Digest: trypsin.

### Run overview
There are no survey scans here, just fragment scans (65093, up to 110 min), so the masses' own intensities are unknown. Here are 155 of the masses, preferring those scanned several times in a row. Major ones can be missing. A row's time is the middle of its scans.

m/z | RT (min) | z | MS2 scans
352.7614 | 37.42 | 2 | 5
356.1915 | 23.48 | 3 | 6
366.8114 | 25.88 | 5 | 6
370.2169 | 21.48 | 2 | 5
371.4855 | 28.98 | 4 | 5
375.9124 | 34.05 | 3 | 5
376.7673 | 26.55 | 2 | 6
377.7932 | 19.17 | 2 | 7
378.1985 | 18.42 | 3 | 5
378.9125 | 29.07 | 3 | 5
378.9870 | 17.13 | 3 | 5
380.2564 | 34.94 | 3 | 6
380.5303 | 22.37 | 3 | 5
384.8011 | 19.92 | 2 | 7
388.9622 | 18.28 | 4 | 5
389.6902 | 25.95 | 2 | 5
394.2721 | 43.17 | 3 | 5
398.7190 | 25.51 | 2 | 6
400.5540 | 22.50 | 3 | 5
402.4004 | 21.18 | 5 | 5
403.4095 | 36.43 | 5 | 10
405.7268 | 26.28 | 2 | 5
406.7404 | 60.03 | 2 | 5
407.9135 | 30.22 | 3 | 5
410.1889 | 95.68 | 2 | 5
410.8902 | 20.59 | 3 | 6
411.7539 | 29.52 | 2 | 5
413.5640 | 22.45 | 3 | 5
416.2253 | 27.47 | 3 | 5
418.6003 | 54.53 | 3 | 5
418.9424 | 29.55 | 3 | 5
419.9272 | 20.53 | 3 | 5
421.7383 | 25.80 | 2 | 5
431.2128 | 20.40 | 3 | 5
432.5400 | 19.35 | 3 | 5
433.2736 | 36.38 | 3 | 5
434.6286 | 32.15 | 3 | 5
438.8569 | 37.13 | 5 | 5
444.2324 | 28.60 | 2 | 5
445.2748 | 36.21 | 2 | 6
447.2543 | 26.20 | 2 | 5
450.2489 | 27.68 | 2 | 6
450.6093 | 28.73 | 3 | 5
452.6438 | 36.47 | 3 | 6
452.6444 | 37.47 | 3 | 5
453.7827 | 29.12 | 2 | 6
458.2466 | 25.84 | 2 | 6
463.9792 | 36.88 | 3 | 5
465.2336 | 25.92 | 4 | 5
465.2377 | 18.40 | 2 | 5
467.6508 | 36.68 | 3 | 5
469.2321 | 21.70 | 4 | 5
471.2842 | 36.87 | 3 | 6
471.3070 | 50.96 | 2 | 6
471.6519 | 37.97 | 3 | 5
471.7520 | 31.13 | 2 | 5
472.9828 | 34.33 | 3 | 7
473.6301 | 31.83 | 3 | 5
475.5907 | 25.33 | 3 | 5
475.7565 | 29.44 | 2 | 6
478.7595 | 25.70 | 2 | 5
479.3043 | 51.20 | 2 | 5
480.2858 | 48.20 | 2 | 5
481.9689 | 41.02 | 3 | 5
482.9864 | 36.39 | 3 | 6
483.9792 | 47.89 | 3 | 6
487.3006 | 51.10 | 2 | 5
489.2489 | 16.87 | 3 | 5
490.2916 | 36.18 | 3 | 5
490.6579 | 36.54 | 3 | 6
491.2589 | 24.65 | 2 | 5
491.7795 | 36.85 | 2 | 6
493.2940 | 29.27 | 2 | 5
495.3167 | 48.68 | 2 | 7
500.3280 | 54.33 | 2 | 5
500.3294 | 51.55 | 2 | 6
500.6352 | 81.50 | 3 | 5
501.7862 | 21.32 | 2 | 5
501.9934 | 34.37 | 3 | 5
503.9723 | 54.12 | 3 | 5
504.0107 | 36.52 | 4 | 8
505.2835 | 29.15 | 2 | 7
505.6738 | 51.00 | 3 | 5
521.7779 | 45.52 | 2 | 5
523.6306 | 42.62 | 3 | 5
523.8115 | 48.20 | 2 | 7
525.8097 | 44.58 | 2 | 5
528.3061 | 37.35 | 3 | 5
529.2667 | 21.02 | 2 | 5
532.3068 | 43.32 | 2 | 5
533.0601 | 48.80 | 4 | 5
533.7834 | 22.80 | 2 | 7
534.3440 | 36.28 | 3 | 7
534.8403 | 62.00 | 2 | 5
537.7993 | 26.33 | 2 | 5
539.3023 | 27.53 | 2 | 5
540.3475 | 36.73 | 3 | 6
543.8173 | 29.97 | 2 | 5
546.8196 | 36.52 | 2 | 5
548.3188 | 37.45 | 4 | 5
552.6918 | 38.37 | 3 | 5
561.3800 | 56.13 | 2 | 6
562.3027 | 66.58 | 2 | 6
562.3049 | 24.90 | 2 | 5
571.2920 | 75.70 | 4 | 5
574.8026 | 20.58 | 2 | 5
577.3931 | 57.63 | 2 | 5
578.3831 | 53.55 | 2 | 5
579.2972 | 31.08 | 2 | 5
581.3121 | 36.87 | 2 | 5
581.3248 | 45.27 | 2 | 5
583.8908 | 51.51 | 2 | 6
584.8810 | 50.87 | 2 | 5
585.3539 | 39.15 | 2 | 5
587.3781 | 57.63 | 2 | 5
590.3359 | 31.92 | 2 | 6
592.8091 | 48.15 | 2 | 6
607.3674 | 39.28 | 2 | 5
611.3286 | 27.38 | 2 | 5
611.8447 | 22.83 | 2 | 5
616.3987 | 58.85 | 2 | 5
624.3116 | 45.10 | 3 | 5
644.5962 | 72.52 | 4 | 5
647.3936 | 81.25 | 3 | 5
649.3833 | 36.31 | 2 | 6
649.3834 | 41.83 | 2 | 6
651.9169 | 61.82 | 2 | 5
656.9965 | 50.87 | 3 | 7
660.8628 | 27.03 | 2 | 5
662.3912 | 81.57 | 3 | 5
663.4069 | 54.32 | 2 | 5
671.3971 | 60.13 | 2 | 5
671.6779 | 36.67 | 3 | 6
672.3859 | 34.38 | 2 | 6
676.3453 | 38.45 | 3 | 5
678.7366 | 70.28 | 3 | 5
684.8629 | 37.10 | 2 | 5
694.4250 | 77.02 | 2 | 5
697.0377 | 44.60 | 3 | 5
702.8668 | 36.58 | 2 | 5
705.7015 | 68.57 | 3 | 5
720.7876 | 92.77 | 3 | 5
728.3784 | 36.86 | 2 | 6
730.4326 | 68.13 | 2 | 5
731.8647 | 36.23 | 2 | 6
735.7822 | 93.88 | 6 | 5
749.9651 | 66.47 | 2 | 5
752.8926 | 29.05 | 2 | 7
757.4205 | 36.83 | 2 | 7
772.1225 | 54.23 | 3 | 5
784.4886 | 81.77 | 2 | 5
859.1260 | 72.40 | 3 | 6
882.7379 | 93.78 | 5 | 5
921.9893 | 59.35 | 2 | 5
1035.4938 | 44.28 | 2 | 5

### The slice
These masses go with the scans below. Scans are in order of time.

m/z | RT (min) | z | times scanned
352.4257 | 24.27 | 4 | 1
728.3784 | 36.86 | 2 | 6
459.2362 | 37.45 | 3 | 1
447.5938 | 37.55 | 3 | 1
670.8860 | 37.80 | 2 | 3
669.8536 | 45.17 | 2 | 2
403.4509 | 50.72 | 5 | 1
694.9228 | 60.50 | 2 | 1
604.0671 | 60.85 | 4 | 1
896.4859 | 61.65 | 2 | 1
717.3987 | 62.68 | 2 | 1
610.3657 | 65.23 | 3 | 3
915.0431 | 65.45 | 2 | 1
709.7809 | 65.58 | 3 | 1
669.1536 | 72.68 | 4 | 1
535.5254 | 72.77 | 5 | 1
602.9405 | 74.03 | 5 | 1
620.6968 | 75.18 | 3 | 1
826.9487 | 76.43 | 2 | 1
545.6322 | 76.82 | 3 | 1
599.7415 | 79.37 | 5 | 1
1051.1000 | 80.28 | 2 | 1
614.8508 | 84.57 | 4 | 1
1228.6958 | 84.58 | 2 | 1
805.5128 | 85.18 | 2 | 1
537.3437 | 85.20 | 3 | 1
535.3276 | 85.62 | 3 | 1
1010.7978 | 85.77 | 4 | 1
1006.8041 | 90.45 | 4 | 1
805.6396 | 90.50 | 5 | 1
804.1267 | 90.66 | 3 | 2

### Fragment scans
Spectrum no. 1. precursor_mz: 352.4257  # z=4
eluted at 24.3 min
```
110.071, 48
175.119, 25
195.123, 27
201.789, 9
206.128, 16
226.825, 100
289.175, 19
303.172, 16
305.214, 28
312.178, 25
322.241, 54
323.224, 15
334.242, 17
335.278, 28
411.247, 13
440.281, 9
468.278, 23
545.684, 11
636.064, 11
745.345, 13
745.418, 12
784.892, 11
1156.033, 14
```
Peaks accounted for: y1 (175.119); y2 (312.178); y3 (411.247); y3++ (206.128); b1 (468.278); b2++ (303.172); a1 (440.281); imm(H) (110.071); tag ion (305.214)
Putative IDs:
1) [TMTpro]-YHM[Oxidation]EDVHR, high, 99%

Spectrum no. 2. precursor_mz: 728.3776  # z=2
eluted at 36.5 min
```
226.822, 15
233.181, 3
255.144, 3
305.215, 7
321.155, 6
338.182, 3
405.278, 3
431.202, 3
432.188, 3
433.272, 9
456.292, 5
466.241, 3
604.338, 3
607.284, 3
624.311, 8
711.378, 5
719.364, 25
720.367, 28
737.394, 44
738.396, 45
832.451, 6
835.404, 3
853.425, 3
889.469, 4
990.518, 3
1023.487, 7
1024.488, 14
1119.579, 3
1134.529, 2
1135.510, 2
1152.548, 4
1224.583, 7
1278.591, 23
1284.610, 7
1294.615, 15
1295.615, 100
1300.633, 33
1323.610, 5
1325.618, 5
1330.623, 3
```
Peaks accounted for: y2 (338.182); y3 (466.241); y5 (624.311); y6 (737.394); y9 (1023.487); b1 (433.272); b3 (604.338); b4 (719.364); b5 (832.451); b6 (889.469); b7 (990.518); y2-NH3 (321.155); y5-NH3 (607.284); y6-NH3 (720.367); a1 (405.278); tag ion (305.215)
Putative IDs:
1) [TMTpro]-QGNDIGTQYR, high, 99%

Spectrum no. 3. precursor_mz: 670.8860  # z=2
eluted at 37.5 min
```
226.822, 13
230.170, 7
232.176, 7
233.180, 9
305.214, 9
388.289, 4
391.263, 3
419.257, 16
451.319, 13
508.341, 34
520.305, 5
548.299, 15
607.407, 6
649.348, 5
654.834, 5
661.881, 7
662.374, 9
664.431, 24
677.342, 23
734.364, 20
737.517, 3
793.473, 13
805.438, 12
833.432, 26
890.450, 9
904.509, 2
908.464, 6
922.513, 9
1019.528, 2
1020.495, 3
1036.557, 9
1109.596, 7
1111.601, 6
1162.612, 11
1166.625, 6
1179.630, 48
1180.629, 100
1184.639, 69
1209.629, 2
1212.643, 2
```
Peaks accounted for: y1 (451.319); y2 (508.341); y3 (607.407); y4 (664.431); y5 (793.473); y6 (922.513); b1 (419.257); b2 (548.299); b3 (677.342); b4 (734.364); b5 (833.432); b6 (890.450); y6-H2O (904.509); a1 (391.263); a2 (520.305); a3 (649.348); a5 (805.438); precursor-H2O++ (661.881); precursor-NH3++ (662.374); tag ion (305.214)
Putative IDs:
1) [TMTpro]-NEEGVGK[TMTpro], high, 99%

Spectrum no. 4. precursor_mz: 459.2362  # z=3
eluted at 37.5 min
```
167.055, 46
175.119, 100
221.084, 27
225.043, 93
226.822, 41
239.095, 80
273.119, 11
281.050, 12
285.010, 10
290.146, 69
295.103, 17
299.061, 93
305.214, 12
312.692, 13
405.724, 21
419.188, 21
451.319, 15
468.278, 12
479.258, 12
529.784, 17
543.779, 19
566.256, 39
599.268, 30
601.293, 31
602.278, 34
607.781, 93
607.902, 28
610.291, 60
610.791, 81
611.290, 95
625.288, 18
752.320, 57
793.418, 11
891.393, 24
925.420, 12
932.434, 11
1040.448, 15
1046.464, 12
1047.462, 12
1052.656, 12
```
Peaks accounted for: y1 (175.119); y2 (290.146); y3 (419.188); y4 (566.256); y6 (752.320); b1 (468.278); b2++ (312.692); b4++ (405.724); b5++ (479.258); b6++ (543.779); b7++ (601.293); y2-NH3 (273.119); y7-NH3 (891.393); b4-NH3 (793.418); tag ion (305.214)
Putative IDs:
1) [TMTpro]-YRGEFEDR, high, 99%

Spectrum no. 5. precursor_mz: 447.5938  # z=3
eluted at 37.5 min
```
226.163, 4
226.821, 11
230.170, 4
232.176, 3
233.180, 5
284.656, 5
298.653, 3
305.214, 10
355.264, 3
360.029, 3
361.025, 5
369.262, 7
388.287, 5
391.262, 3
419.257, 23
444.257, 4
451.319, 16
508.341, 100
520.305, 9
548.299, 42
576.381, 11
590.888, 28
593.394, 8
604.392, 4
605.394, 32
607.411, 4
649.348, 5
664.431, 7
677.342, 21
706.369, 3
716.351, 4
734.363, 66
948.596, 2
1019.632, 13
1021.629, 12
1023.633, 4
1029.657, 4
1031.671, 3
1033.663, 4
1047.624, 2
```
The same neutral mass as scan 3, in a different charge state and at about the same time. Shared peaks include that scan's b1, b2, b3, b4, y1, y2, y3 and y4.
Peaks accounted for: y1 (451.319); y1++ (226.163); y2 (508.341); y3 (607.411); y4 (664.431); b1 (419.257); b2 (548.299); b3 (677.342); b4 (734.363); b4-H2O (716.351); a1 (391.262); a2 (520.305); a3 (649.348); a4 (706.369); tag ion (305.214)
Putative IDs:
1) [TMTpro]-NEEGVGK[TMTpro], high, 99%

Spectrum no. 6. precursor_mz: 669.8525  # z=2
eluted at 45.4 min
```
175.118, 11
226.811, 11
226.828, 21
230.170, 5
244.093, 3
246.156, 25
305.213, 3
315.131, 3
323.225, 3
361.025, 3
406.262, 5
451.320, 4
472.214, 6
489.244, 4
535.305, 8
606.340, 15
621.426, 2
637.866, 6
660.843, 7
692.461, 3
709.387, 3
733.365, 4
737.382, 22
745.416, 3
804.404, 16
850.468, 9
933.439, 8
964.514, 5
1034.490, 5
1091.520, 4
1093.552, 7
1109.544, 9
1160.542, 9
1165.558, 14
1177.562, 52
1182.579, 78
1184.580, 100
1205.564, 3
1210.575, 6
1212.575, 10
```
Peaks accounted for: y1 (175.118); y2 (246.156); y4 (489.244); y6 (733.365); y7 (804.404); y8 (933.439); b1 (406.262); b2 (535.305); b3 (606.340); b4 (737.382); b5 (850.468); b6 (964.514); b7 (1093.552); y4-NH3 (472.214); a4 (709.387); precursor-H2O++ (660.843); int NEA (315.131); tag ion (305.213)
Putative IDs:
1) [TMTpro]-TEAMINEAR, high, 99%

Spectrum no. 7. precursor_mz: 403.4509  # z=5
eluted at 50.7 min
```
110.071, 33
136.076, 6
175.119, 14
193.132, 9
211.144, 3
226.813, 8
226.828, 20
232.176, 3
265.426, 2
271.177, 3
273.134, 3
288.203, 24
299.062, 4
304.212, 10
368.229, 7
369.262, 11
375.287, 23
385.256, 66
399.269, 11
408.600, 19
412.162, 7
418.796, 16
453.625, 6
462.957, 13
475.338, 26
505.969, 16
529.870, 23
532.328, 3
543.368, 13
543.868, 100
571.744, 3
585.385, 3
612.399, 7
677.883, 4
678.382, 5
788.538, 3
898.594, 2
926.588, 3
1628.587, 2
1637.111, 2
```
Peaks accounted for: y1 (175.119); y2 (288.203); y3 (385.256); y3++ (193.132); b1++ (369.262); b2++ (418.796); b3++ (475.338); b4++ (543.868); b5++ (612.399); b5+++ (408.600); b6+++ (462.957); b7+++ (505.969); y2-NH3 (271.177); y3-NH3 (368.229); int IP (211.144); imm(H) (110.071); imm(Y) (136.076)
Putative IDs:
1) [TMTpro]-K[TMTpro]VIHHYEIPLR, high, 99%

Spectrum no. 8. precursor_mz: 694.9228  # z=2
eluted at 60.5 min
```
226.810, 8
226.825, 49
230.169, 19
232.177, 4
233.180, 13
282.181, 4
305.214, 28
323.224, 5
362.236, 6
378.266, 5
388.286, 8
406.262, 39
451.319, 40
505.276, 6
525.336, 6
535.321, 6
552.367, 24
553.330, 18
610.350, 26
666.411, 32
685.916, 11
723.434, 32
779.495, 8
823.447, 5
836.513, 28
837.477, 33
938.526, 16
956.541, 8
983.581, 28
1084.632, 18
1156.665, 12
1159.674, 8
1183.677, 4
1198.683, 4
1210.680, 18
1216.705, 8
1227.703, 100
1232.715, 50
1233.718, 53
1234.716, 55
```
Peaks accounted for: y1 (451.319); y2 (552.367); y3 (666.411); y4 (779.495); y5 (836.513); y6 (983.581); b1 (406.262); b2 (553.330); b3 (610.350); b4 (723.434); b5 (837.477); b6 (938.526); b2-H2O (535.321); a1 (378.266); a2 (525.336); precursor-H2O++ (685.916); tag ion (305.214)
Putative IDs:
1) [TMTpro]-TFGLNTK[TMTpro], high, 99%

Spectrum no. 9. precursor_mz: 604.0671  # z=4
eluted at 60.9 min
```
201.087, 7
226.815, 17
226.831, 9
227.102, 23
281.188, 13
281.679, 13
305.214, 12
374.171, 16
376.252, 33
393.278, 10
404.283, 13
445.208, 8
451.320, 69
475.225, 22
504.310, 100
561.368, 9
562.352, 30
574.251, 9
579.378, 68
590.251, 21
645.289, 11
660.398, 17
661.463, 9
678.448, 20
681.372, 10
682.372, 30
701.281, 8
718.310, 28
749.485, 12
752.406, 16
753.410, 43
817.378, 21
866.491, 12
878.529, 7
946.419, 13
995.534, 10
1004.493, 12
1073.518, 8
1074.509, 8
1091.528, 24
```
Peaks accounted for: y1 (451.320); y2 (579.378); y3 (678.448); y4 (749.485); y5 (878.529); b1 (376.252); b2 (504.310); b4 (660.398); b7 (1004.493); b8 (1091.528); y2-H2O (561.368); y2-NH3 (562.352); y2-NH3++ (281.679); b8-H2O (1073.518); b8-NH3 (1074.509); int AE (201.087); int PE (227.102); int PEF (374.171); int PEFA (445.208); int PEFAE (574.251); int PEFAEA (645.289); tag ion (305.214)
Putative IDs:
1) [TMTpro]-AQVGNDDSPEFAEAVQK[TMTpro], high, 99%

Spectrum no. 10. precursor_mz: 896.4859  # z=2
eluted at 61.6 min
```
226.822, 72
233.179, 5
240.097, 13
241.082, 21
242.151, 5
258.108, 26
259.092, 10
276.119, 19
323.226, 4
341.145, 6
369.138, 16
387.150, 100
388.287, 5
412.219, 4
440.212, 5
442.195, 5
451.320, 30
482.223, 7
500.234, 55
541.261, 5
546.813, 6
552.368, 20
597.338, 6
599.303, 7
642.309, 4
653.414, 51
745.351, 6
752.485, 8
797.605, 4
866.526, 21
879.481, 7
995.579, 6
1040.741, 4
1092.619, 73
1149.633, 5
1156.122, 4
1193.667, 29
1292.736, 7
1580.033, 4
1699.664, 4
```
Peaks accounted for: y1 (451.320); y2 (552.368); y3 (653.414); y4 (752.485); y5 (866.526); y7 (1092.619); y7++ (546.813); y8 (1193.667); y8++ (597.338); y9 (1292.736); b2 (259.092); b3 (387.150); b4 (500.234); b5 (599.303); b2-H2O (241.082); b3-H2O (369.138); b4-H2O (482.223); int EQ-H2O (240.097); int QL (242.151); int EQ (258.108); int PEN (341.145); int PENV (440.212); int TPEN (442.195); int PENVT (541.261); int PENVTT (642.309)
Putative IDs:
1) [Acetyl]-SEQLVTPENVTTK[TMTpro], high, 99%

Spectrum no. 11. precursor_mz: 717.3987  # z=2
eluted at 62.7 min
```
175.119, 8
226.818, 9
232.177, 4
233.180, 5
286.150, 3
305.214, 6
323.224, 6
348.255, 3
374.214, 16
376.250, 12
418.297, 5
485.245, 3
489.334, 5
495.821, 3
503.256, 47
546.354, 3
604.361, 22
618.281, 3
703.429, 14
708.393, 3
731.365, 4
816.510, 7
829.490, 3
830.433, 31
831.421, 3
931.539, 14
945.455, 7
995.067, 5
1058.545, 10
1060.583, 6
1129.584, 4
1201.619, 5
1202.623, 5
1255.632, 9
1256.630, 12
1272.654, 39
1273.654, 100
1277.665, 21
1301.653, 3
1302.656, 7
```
Peaks accounted for: y1 (175.119); y4 (374.214); y5 (503.256); y6 (618.281); y7 (731.365); y8 (830.433); y9 (945.455); y10 (1058.545); b1 (376.250); b2 (489.334); b3 (604.361); b4 (703.429); b5 (816.510); b6 (931.539); b7 (1060.583); y3-NH3 (286.150); y5-H2O (485.245); a1 (348.255); precursor-H2O++ (708.393); tag ion (305.214)
Putative IDs:
1) [TMTpro]-AIDVIDEAGAR, high, 99%

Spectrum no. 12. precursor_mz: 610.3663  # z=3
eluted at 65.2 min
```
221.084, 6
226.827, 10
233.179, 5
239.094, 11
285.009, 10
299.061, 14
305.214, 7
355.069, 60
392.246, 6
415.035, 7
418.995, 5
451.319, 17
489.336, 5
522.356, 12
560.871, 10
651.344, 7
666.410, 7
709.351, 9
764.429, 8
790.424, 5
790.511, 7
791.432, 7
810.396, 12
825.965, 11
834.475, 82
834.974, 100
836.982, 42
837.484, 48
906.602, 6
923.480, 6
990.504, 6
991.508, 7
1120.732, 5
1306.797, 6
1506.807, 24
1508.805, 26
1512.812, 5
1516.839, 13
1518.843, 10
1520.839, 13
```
Peaks accounted for: y5 (906.602); y7 (1120.732); y7++ (560.871); y9 (1306.797); b1 (392.246); b4 (709.351); b5 (810.396); b6 (923.480); y4-NH3 (790.511); tag ion (305.214)
Putative IDs:
1) [TMTpro]-SMGETLVSLK[TMTpro]R, fairly high, 90%

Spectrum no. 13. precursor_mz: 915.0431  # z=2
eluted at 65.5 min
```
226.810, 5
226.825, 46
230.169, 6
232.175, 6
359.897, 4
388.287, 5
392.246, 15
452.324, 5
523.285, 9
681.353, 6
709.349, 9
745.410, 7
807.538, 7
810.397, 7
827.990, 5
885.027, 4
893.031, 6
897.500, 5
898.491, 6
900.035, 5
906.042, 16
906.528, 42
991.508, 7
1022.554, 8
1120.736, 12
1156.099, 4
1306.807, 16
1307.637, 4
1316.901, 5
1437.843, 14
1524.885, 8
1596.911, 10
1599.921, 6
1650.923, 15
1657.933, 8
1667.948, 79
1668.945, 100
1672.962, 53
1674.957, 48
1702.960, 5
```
Same neutral mass as scan 12, in a different charge state and at about the same time. Recurring here: scan 12's b1, b4, b5, y7 and y9.
Peaks accounted for: y4 (807.538); y7 (1120.736); y9 (1306.807); y10 (1437.843); b1 (392.246); b2 (523.285); b4 (709.349); b5 (810.397); b7 (1022.554); b10++ (827.990); a4 (681.353); precursor-H2O++ (906.042); precursor-NH3++ (906.528)
Putative IDs:
1) [TMTpro]-SMGETLVSLK[TMTpro]R, high, 99%

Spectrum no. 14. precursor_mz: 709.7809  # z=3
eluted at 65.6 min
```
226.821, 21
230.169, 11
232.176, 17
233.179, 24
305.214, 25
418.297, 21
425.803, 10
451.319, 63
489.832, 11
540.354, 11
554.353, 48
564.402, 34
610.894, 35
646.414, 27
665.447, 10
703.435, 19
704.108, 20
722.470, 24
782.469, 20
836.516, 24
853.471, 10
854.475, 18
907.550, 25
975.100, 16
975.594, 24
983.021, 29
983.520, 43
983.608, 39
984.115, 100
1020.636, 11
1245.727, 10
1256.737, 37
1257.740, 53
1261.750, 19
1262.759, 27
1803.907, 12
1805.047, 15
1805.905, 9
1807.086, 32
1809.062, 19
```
Peaks accounted for: y1 (451.319); y2 (564.402); y3 (665.447); y4 (722.470); y5 (836.516); y6 (907.550); y7 (1020.636); b1 (418.297); b2++ (425.803); b3++ (489.832); b4++ (554.353); b5++ (610.894); b6++ (646.414); b7++ (703.435); b9++ (782.469); precursor-NH3+++ (704.108); tag ion (305.214)
Putative IDs:
1) [TMTpro]-LK[TMTpro]QELANGTLK[TMTpro], high, 99%

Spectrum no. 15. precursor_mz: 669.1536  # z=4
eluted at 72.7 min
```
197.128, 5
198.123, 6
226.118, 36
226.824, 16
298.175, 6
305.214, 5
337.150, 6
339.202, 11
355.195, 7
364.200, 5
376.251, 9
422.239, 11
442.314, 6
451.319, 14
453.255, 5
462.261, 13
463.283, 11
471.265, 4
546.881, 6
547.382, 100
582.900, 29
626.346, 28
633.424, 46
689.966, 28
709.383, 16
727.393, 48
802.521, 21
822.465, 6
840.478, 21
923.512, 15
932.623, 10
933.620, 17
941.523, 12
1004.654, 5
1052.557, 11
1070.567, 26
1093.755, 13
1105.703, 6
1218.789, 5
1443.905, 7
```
Peaks accounted for: y1 (451.319); y2++ (442.314); y4 (1093.755); y4++ (547.382); y5++ (582.900); y6++ (633.424); y7++ (689.966); y9++ (802.521); b1 (376.251); b2 (463.283); b3 (626.346); b4 (727.393); b5 (840.478); b6 (941.523); b7 (1070.567); b4-H2O (709.383); b5-H2O (822.465); b6-H2O (923.512); b7-H2O (1052.557); int PQ-CO (198.123); int PQ (226.118); int PQL (339.202); tag ion (305.214)
Putative IDs:
1) [TMTpro]-ASYTLTEPQLTAPLK[TMTpro]K[TMTpro], high, 99%

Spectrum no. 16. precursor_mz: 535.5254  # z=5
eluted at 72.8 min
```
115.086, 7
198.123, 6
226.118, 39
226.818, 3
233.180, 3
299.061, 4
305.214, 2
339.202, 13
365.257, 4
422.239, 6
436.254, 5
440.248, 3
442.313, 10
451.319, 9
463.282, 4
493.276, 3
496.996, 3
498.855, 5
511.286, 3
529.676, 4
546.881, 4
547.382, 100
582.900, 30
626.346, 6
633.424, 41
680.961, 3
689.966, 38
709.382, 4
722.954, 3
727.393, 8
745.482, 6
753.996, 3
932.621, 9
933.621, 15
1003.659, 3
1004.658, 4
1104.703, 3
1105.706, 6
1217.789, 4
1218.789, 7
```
Same neutral mass as scan 15, in a different charge state and at about the same time. The peaks in common include scan 15's b3, b4, y1, y2++, y4++, y5++, y6++ and y7++.
Peaks accounted for: y1 (451.319); y2++ (442.313); y3++ (498.855); y4++ (547.382); y4+++ (365.257); y5++ (582.900); y6++ (633.424); y7++ (689.966); y8++ (753.996); b2 (463.282); b3 (626.346); b4 (727.393); y7-H2O++ (680.961); y8-NH3++ (745.482); b4-H2O (709.382); int PQ-CO (198.123); int PQ (226.118); int PQL (339.202); int PQLT (440.248); int PQLTA (511.286); tag ion (305.214)
Putative IDs:
1) [TMTpro]-ASYTLTEPQLTAPLK[TMTpro]K[TMTpro], high, 99%

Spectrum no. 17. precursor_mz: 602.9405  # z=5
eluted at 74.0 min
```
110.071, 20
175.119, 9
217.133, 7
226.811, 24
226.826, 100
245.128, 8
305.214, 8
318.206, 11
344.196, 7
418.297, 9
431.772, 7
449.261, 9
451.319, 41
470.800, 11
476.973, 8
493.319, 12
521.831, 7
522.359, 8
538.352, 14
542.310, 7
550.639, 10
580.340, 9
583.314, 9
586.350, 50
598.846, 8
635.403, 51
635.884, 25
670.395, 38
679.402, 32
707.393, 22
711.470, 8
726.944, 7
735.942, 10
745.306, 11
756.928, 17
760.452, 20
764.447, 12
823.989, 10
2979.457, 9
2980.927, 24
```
Peaks accounted for: y1 (451.319); y2 (538.352); y3 (635.403); y3++ (318.206); y4 (764.447); b3++ (493.319); b4++ (521.831); b5++ (586.350); b6++ (635.884); b7++ (679.402); b8++ (735.942); b7-H2O++ (670.395); b8-H2O++ (726.944); int PF-CO (217.133); int PF (245.128); int PFV (344.196); tag ion (305.214)
Putative IDs:
1) [TMTpro]-K[TMTpro]FTGEVSLTGQPFVM[Oxidation]EPSK[TMTpro], high, 99%

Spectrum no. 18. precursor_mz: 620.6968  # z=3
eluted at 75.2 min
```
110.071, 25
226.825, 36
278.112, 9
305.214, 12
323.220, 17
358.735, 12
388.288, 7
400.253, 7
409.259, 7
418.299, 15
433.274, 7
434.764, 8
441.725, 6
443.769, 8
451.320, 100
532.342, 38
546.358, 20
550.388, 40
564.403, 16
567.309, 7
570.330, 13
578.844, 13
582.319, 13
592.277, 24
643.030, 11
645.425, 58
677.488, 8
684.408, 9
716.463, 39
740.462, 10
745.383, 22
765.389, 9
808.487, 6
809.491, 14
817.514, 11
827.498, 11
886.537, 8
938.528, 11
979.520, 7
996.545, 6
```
Peaks accounted for: y1 (451.320); y2 (550.388); y3 (740.462); y4 (827.498); b1 (418.299); b2 (532.342); b3 (645.425); b4 (716.463); b5 (817.514); y4-H2O (809.491); y5-H2O (938.528); b6-H2O (886.537); int SW[Trp->Kynurenin] (278.112); tag ion (305.214)
Putative IDs:
1) [TMTpro]-LNLATSESW[Trp->Kynurenin]VK[TMTpro], medium, 80%
2) [TMTpro]-LNIATSESW[Trp->Kynurenin]VK[TMTpro], very low, 10%
Mass alone cannot separate the I and L versions.

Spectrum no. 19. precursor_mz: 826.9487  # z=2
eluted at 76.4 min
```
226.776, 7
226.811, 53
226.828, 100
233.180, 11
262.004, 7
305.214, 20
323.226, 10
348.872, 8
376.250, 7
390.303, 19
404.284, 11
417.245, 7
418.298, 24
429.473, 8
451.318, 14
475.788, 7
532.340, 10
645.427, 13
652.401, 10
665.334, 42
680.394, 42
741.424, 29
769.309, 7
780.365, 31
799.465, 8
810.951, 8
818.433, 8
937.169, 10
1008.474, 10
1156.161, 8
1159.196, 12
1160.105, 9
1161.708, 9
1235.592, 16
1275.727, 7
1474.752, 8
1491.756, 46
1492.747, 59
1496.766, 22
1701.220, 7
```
Peaks accounted for: y5 (665.334); y6 (780.365); y8 (1008.474); y10 (1235.592); b1 (418.298); b2 (532.340); b3 (645.427); a1 (390.303); precursor-NH3++ (818.433); tag ion (305.214)
Putative IDs:
1) [TMTpro]-INLLDDNQFTR, high, 98%

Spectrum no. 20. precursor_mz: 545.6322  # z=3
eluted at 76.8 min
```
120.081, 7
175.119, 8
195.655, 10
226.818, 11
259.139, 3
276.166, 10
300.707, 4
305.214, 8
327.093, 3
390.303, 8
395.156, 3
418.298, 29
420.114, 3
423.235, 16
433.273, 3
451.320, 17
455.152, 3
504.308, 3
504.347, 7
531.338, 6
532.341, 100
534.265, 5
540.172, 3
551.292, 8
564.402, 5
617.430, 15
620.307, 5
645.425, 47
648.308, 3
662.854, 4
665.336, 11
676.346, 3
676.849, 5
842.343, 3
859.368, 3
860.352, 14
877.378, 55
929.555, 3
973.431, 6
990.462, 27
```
Compared with scan 19, this peptide measures about 18.01 Da lighter. Recurring here: scan 19's b1, b2, b3 and y5. Shifted by that mass: scan 19's y8 to 990.462.
Peaks accounted for: y1 (175.119); y2 (276.166); y3 (423.235); y4 (551.292); y5 (665.336); y7 (877.378); y8 (990.462); b1 (418.298); b2 (532.341); b3 (645.425); y2-NH3 (259.139); y4-NH3 (534.265); y5-NH3 (648.308); y7-H2O (859.368); y7-NH3 (860.352); y8-NH3 (973.431); a1 (390.303); a2 (504.347); a3 (617.430); int D[Dehydrated]DN (327.093); int D[Dehydrated]DNQ (455.152); imm(F) (120.081); tag ion (305.214)
Putative IDs:
1) [TMTpro]-INLLD[Dehydrated]DNQFTR, low, 50%
2) [TMTpro]-INLLDD[Dehydrated]NQFTR, low, 40%
Positional isomers that this scan does not fully resolve.

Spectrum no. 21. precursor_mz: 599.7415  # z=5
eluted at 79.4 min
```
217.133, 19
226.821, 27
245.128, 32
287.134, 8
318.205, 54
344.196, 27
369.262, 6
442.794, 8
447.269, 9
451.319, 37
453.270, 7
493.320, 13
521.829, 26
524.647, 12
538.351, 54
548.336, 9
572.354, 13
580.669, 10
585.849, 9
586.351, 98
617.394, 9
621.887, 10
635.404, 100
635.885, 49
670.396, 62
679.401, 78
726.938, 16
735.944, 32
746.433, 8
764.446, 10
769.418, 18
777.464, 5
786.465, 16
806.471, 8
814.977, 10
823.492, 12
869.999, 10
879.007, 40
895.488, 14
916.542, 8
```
Against scan 17, this peptide measures about 16.00 Da lighter. Recurring here: scan 17's b6++, b7++, b8++, y1, y2, y3, y3++ and y4.
Peaks accounted for: y1 (451.319); y2 (538.351); y3 (635.404); y3++ (318.205); y4 (764.446); y5 (895.488); b1++ (369.262); b2++ (442.794); b3++ (493.320); b4++ (521.829); b5++ (586.351); b6++ (635.885); b7++ (679.401); b8++ (735.944); b9++ (786.465); b10++ (814.977); b11++ (879.007); y3-H2O (617.394); y4-H2O (746.433); b7-H2O++ (670.396); b8-H2O++ (726.938); b9-H2O++ (777.464); b10-NH3++ (806.471); b11-H2O++ (869.999); int PF-CO (217.133); int PF (245.128); int TGQ (287.134); int PFV (344.196)
Putative IDs:
1) [TMTpro]-K[TMTpro]FTGEVSLTGQPFVMEPSK[TMTpro], high, 99%

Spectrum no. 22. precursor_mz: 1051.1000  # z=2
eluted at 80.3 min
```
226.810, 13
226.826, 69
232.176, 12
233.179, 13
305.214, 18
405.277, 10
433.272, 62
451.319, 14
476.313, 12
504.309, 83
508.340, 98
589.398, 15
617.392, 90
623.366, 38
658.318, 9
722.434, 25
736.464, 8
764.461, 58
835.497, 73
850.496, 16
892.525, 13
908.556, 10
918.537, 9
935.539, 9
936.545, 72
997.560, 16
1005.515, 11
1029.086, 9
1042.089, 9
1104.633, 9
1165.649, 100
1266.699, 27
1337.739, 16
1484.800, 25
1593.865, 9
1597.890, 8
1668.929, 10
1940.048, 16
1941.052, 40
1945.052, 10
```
Peaks accounted for: y1 (451.319); y2 (508.340); y3 (623.366); y4 (722.434); y5 (850.496); y6 (997.560); y8 (1165.649); y9 (1266.699); y10 (1337.739); y11 (1484.800); y12 (1597.890); y13 (1668.929); b1 (433.272); b2 (504.309); b3 (617.392); b4 (764.461); b5 (835.497); b6 (936.545); b8 (1104.633); b12 (1593.865); b6-H2O (918.537); a1 (405.277); a2 (476.313); a3 (589.398); a4 (736.464); a6 (908.556); precursor-H2O++ (1042.089); int PAFQVD (658.318); tag ion (305.214)
Putative IDs:
1) [TMTpro]-QAIFATPAFQVDGK[TMTpro], high, 99%

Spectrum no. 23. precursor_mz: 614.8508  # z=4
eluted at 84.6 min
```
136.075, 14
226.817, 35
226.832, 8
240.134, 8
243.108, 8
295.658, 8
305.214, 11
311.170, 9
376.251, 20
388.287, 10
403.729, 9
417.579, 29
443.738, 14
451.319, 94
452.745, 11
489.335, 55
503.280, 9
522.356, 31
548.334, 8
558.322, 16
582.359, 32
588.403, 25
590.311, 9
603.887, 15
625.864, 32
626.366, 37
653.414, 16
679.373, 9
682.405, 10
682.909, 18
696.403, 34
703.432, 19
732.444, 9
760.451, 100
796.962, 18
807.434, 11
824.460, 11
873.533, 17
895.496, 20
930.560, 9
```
Peaks accounted for: y1 (451.319); y2 (582.359); y3 (696.403); y4 (824.460); y5 (895.496); b1 (376.251); b2 (489.335); b3 (588.403); b4 (703.432); b5 (760.451); b6 (873.533); b7 (930.560); y3-NH3 (679.373); y4-NH3 (807.434); int QN (243.108); imm(Y) (136.075); tag ion (305.214)
Putative IDs:
1) [TMTpro]-ALVDGIGQGGIYLAQNMK[TMTpro], high, 99%

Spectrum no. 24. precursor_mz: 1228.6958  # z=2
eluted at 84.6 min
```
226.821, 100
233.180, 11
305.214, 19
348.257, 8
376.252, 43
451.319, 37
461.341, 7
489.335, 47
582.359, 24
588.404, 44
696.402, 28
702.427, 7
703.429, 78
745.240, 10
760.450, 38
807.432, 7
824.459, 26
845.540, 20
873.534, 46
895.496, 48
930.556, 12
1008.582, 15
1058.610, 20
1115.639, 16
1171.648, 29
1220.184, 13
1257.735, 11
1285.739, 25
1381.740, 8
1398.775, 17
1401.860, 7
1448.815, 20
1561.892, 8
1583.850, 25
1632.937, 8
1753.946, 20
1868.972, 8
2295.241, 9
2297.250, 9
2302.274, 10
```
The same neutral mass as scan 23, in a different charge state and at about the same time. Recurring here: scan 23's b5, b6, b7, y1, y2, y3, y4 and y5.
Peaks accounted for: y1 (451.319); y2 (582.359); y3 (696.402); y4 (824.459); y5 (895.496); y6 (1008.582); y7 (1171.648); y10 (1398.775); y12 (1583.850); y14 (1753.946); y15 (1868.972); b1 (376.252); b2 (489.335); b3 (588.404); b4 (703.429); b5 (760.450); b6 (873.534); b7 (930.556); b8 (1058.610); b9 (1115.639); b11 (1285.739); b12 (1448.815); b13 (1561.892); b14 (1632.937); y4-NH3 (807.432); y10-NH3 (1381.740); a1 (348.257); a2 (461.341); a6 (845.540); precursor-NH3++ (1220.184); tag ion (305.214)
Putative IDs:
1) [TMTpro]-ALVDGIGQGGIYLAQNMK[TMTpro], high, 99%

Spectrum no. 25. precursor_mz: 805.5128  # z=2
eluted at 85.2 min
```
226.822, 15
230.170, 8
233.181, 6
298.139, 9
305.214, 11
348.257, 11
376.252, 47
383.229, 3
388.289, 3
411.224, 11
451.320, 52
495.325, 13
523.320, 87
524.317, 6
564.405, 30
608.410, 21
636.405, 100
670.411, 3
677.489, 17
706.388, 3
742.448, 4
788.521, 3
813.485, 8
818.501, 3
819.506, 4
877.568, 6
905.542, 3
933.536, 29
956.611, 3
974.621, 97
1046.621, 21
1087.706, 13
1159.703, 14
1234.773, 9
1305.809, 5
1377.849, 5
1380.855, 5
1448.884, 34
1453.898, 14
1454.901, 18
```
Peaks accounted for: y1 (451.320); y2 (564.405); y3 (677.489); y5 (877.568); y6 (974.621); y7 (1087.706); y8 (1234.773); b1 (376.252); b2 (523.320); b3 (636.405); b6 (933.536); b7 (1046.621); b8 (1159.703); y4-H2O (788.521); y6-H2O (956.611); a1 (348.257); a2 (495.325); a3 (608.410); a6 (905.542); int PAE (298.139); int LPAE (411.224); tag ion (305.214)
Putative IDs:
1) [TMTpro]-AFLPAEIIK[TMTpro], high, 99%

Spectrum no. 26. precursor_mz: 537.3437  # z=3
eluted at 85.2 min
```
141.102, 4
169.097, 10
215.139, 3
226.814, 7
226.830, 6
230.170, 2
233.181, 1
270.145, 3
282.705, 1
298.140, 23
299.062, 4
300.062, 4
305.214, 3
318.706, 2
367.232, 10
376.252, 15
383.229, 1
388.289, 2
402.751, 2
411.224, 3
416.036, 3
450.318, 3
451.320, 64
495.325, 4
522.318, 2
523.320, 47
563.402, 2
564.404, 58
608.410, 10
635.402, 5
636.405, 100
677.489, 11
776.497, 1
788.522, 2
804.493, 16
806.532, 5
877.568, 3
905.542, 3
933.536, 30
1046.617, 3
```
The same neutral mass as scan 25, at another charge and at about the same time. Recurring here: scan 25's b2, b3, b6, b7, y1, y2, y3 and y5.
Peaks accounted for: y1 (451.320); y2 (564.404); y2++ (282.705); y3 (677.489); y4 (806.532); y5 (877.568); b1 (376.252); b2 (523.320); b3 (636.405); b5 (804.493); b6 (933.536); b7 (1046.617); y4-H2O (788.522); a2 (495.325); a3 (608.410); a5 (776.497); a6 (905.542); int PA-CO (141.102); int PA (169.097); int PAE (298.140); int LPAE (411.224); tag ion (305.214)
Putative IDs:
1) [TMTpro]-AFLPAEIIK[TMTpro], high, 99%

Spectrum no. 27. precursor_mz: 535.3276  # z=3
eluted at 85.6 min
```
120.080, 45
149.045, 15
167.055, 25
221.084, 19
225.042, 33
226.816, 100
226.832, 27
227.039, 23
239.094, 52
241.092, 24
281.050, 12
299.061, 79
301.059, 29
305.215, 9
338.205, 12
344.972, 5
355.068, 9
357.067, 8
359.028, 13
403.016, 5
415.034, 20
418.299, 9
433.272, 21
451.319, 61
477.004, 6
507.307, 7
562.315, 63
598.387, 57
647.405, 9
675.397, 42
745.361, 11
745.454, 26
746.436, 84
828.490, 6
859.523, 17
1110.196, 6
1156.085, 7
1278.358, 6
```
Peaks accounted for: y1 (451.319); y2 (598.387); y3 (745.454); b1 (433.272); b2 (562.315); b3 (675.397); b4 (746.436); b5 (859.523); a3 (647.405); imm(F) (120.080); tag ion (305.215)
Putative IDs:
1) [TMTpro]-QEIAIFFK[TMTpro], high, 99%

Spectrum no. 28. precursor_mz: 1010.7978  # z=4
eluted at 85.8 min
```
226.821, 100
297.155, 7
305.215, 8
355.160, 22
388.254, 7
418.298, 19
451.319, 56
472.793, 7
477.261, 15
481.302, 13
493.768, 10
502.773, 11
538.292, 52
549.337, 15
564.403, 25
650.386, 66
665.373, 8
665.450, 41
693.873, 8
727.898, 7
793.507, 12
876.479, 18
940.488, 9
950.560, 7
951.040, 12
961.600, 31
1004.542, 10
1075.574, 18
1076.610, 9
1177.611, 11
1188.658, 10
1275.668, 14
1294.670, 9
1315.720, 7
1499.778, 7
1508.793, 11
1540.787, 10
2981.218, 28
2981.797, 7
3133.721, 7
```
Peaks accounted for: y1 (451.319); y2 (564.403); y3 (665.450); y4 (793.507); y6 (961.600); y6++ (481.302); y15++ (951.040); b1 (418.298); b2 (549.337); b3 (650.386); b5 (876.479); b6 (1004.542); b7 (1075.574); b8 (1188.658); y4-H2O++ (388.254); y6-NH3++ (472.793); int PAQ (297.155); int PEQ (355.160); tag ion (305.215)
Putative IDs:
1) [TMTpro]-IMTPEQALSAGVDYM[Oxidation]VIGRPVTQSVDPAQTLK[TMTpro], fairly high, 90%

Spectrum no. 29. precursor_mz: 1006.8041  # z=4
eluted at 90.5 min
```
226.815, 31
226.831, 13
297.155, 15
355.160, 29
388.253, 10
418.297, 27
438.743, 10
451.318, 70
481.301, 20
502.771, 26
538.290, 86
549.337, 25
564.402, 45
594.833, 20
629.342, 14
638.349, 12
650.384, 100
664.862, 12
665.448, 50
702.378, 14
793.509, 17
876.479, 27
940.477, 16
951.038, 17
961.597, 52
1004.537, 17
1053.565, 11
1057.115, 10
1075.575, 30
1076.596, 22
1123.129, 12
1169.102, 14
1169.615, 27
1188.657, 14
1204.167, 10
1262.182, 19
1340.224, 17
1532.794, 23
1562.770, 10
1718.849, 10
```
Compared with scan 28, the neutral mass is about 15.97 Da lighter. Shared peaks include that scan's b8, y1, y2, y3, y4, y6, y6++ and y15++.
Peaks accounted for: y1 (451.318); y2 (564.402); y3 (665.448); y4 (793.509); y6 (961.597); y6++ (481.301); y15++ (951.038); y17++ (1057.115); y19++ (1204.167); b1 (418.297); b2 (549.337); b3 (650.384); b5 (876.479); b6 (1004.537); b7 (1075.575); b8 (1188.657); b19++ (1169.102); y4-H2O++ (388.253); int PAQ (297.155); int PEQ (355.160)
Putative IDs:
1) [TMTpro]-IMTPEQALSAGVDYMVIGRPVTQSVDPAQTLK[TMTpro], fairly high, 90%

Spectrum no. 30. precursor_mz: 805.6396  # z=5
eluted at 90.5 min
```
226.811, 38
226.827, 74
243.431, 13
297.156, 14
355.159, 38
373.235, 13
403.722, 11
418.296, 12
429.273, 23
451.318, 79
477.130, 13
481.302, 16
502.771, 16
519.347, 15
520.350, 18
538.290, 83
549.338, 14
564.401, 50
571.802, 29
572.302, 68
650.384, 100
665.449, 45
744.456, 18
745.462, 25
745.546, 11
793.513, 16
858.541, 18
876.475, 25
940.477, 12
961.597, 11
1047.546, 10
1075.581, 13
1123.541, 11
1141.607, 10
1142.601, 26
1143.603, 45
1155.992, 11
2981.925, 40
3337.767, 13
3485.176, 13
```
Peaks accounted for: y1 (451.318); y2 (564.401); y3 (665.449); y4 (793.513); y6 (961.597); y6++ (481.302); b1 (418.296); b2 (549.338); b3 (650.384); b5 (876.475); b7 (1075.581); int PAQ (297.156); int PEQ (355.159)
Putative IDs:
1) [TMTpro]-IMTPEQALAAGVDYM[Oxidation]VIGRPVTQSVDPAQTLK[TMTpro], medium, 75%
2) [TMTpro]-IMTPEQALSAGVDYMVIGRPVTQSVDPAQTLK[TMTpro], very low, 15%
More than one peptide fits the precursor and some of the fragments.

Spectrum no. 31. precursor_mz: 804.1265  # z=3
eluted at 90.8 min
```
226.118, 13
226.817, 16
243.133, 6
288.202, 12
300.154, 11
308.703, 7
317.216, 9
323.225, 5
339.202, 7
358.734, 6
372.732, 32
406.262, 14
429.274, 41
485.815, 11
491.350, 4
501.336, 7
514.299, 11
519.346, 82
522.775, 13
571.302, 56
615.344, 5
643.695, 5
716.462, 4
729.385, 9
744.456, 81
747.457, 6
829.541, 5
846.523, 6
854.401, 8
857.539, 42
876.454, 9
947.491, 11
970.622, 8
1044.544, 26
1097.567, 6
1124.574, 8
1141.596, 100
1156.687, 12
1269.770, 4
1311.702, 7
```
Peaks accounted for: y2 (288.202); y4 (514.299); y5 (615.344); y6 (729.385); y7 (876.454); y8 (947.491); y9 (1044.544); y9++ (522.775); y10 (1141.596); y10++ (571.302); y12 (1311.702); b1 (406.262); b2 (519.346); b4 (744.456); b5 (857.539); b6 (970.622); b8 (1156.687); b9 (1269.770); y10-NH3 (1124.574); b2-H2O (501.336); a2 (491.350); a4 (716.462); a5 (829.541); int PQ (226.118); int LE (243.133); int LEG (300.154); int IPQ (339.202)
Putative IDs:
1) [TMTpro]-TIPQLLEGLPPAFNTPEIR, high, 99%

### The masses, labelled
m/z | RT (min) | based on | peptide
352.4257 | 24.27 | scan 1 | [TMTpro]-YHM[Oxidation]EDVHR
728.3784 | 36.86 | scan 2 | [TMTpro]-QGNDIGTQYR
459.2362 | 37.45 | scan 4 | [TMTpro]-YRGEFEDR
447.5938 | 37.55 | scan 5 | [TMTpro]-NEEGVGK[TMTpro]
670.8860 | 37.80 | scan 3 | [TMTpro]-NEEGVGK[TMTpro]
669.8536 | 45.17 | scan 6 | [TMTpro]-TEAMINEAR
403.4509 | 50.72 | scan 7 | [TMTpro]-K[TMTpro]VIHHYEIPLR
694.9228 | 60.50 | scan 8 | [TMTpro]-TFGLNTK[TMTpro]
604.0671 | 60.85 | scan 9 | [TMTpro]-AQVGNDDSPEFAEAVQK[TMTpro]
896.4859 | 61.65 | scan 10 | [Acetyl]-SEQLVTPENVTTK[TMTpro]
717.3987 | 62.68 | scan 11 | [TMTpro]-AIDVIDEAGAR
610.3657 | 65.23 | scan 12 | [TMTpro]-SMGETLVSLK[TMTpro]R
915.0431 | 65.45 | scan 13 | [TMTpro]-SMGETLVSLK[TMTpro]R
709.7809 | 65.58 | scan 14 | [TMTpro]-LK[TMTpro]QELANGTLK[TMTpro]
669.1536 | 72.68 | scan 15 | [TMTpro]-ASYTLTEPQLTAPLK[TMTpro]K[TMTpro]
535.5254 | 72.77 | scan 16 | [TMTpro]-ASYTLTEPQLTAPLK[TMTpro]K[TMTpro]
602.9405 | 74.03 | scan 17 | [TMTpro]-K[TMTpro]FTGEVSLTGQPFVM[Oxidation]EPSK[TMTpro]
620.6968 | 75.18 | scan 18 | [TMTpro]-LNLATSESW[Trp->Kynurenin]VK[TMTpro] (I or L uncertain)
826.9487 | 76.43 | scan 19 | [TMTpro]-INLLDDNQFTR
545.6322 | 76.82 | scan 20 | [TMTpro]-INLLD[Dehydrated]DNQFTR (site uncertain)
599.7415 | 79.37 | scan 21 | [TMTpro]-K[TMTpro]FTGEVSLTGQPFVMEPSK[TMTpro]
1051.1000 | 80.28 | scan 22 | [TMTpro]-QAIFATPAFQVDGK[TMTpro]
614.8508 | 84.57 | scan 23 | [TMTpro]-ALVDGIGQGGIYLAQNMK[TMTpro]
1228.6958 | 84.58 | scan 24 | [TMTpro]-ALVDGIGQGGIYLAQNMK[TMTpro]
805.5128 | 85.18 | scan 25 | [TMTpro]-AFLPAEIIK[TMTpro]
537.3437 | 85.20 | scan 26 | [TMTpro]-AFLPAEIIK[TMTpro]
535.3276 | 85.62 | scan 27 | [TMTpro]-QEIAIFFK[TMTpro]
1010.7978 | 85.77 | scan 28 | [TMTpro]-IMTPEQALSAGVDYM[Oxidation]VIGRPVTQSVDPAQTLK[TMTpro]
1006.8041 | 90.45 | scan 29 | [TMTpro]-IMTPEQALSAGVDYMVIGRPVTQSVDPAQTLK[TMTpro]
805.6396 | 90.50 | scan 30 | [TMTpro]-IMTPEQALAAGVDYM[Oxidation]VIGRPVTQSVDPAQTLK[TMTpro] (uncertain)
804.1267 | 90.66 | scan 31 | [TMTpro]-TIPQLLEGLPPAFNTPEIR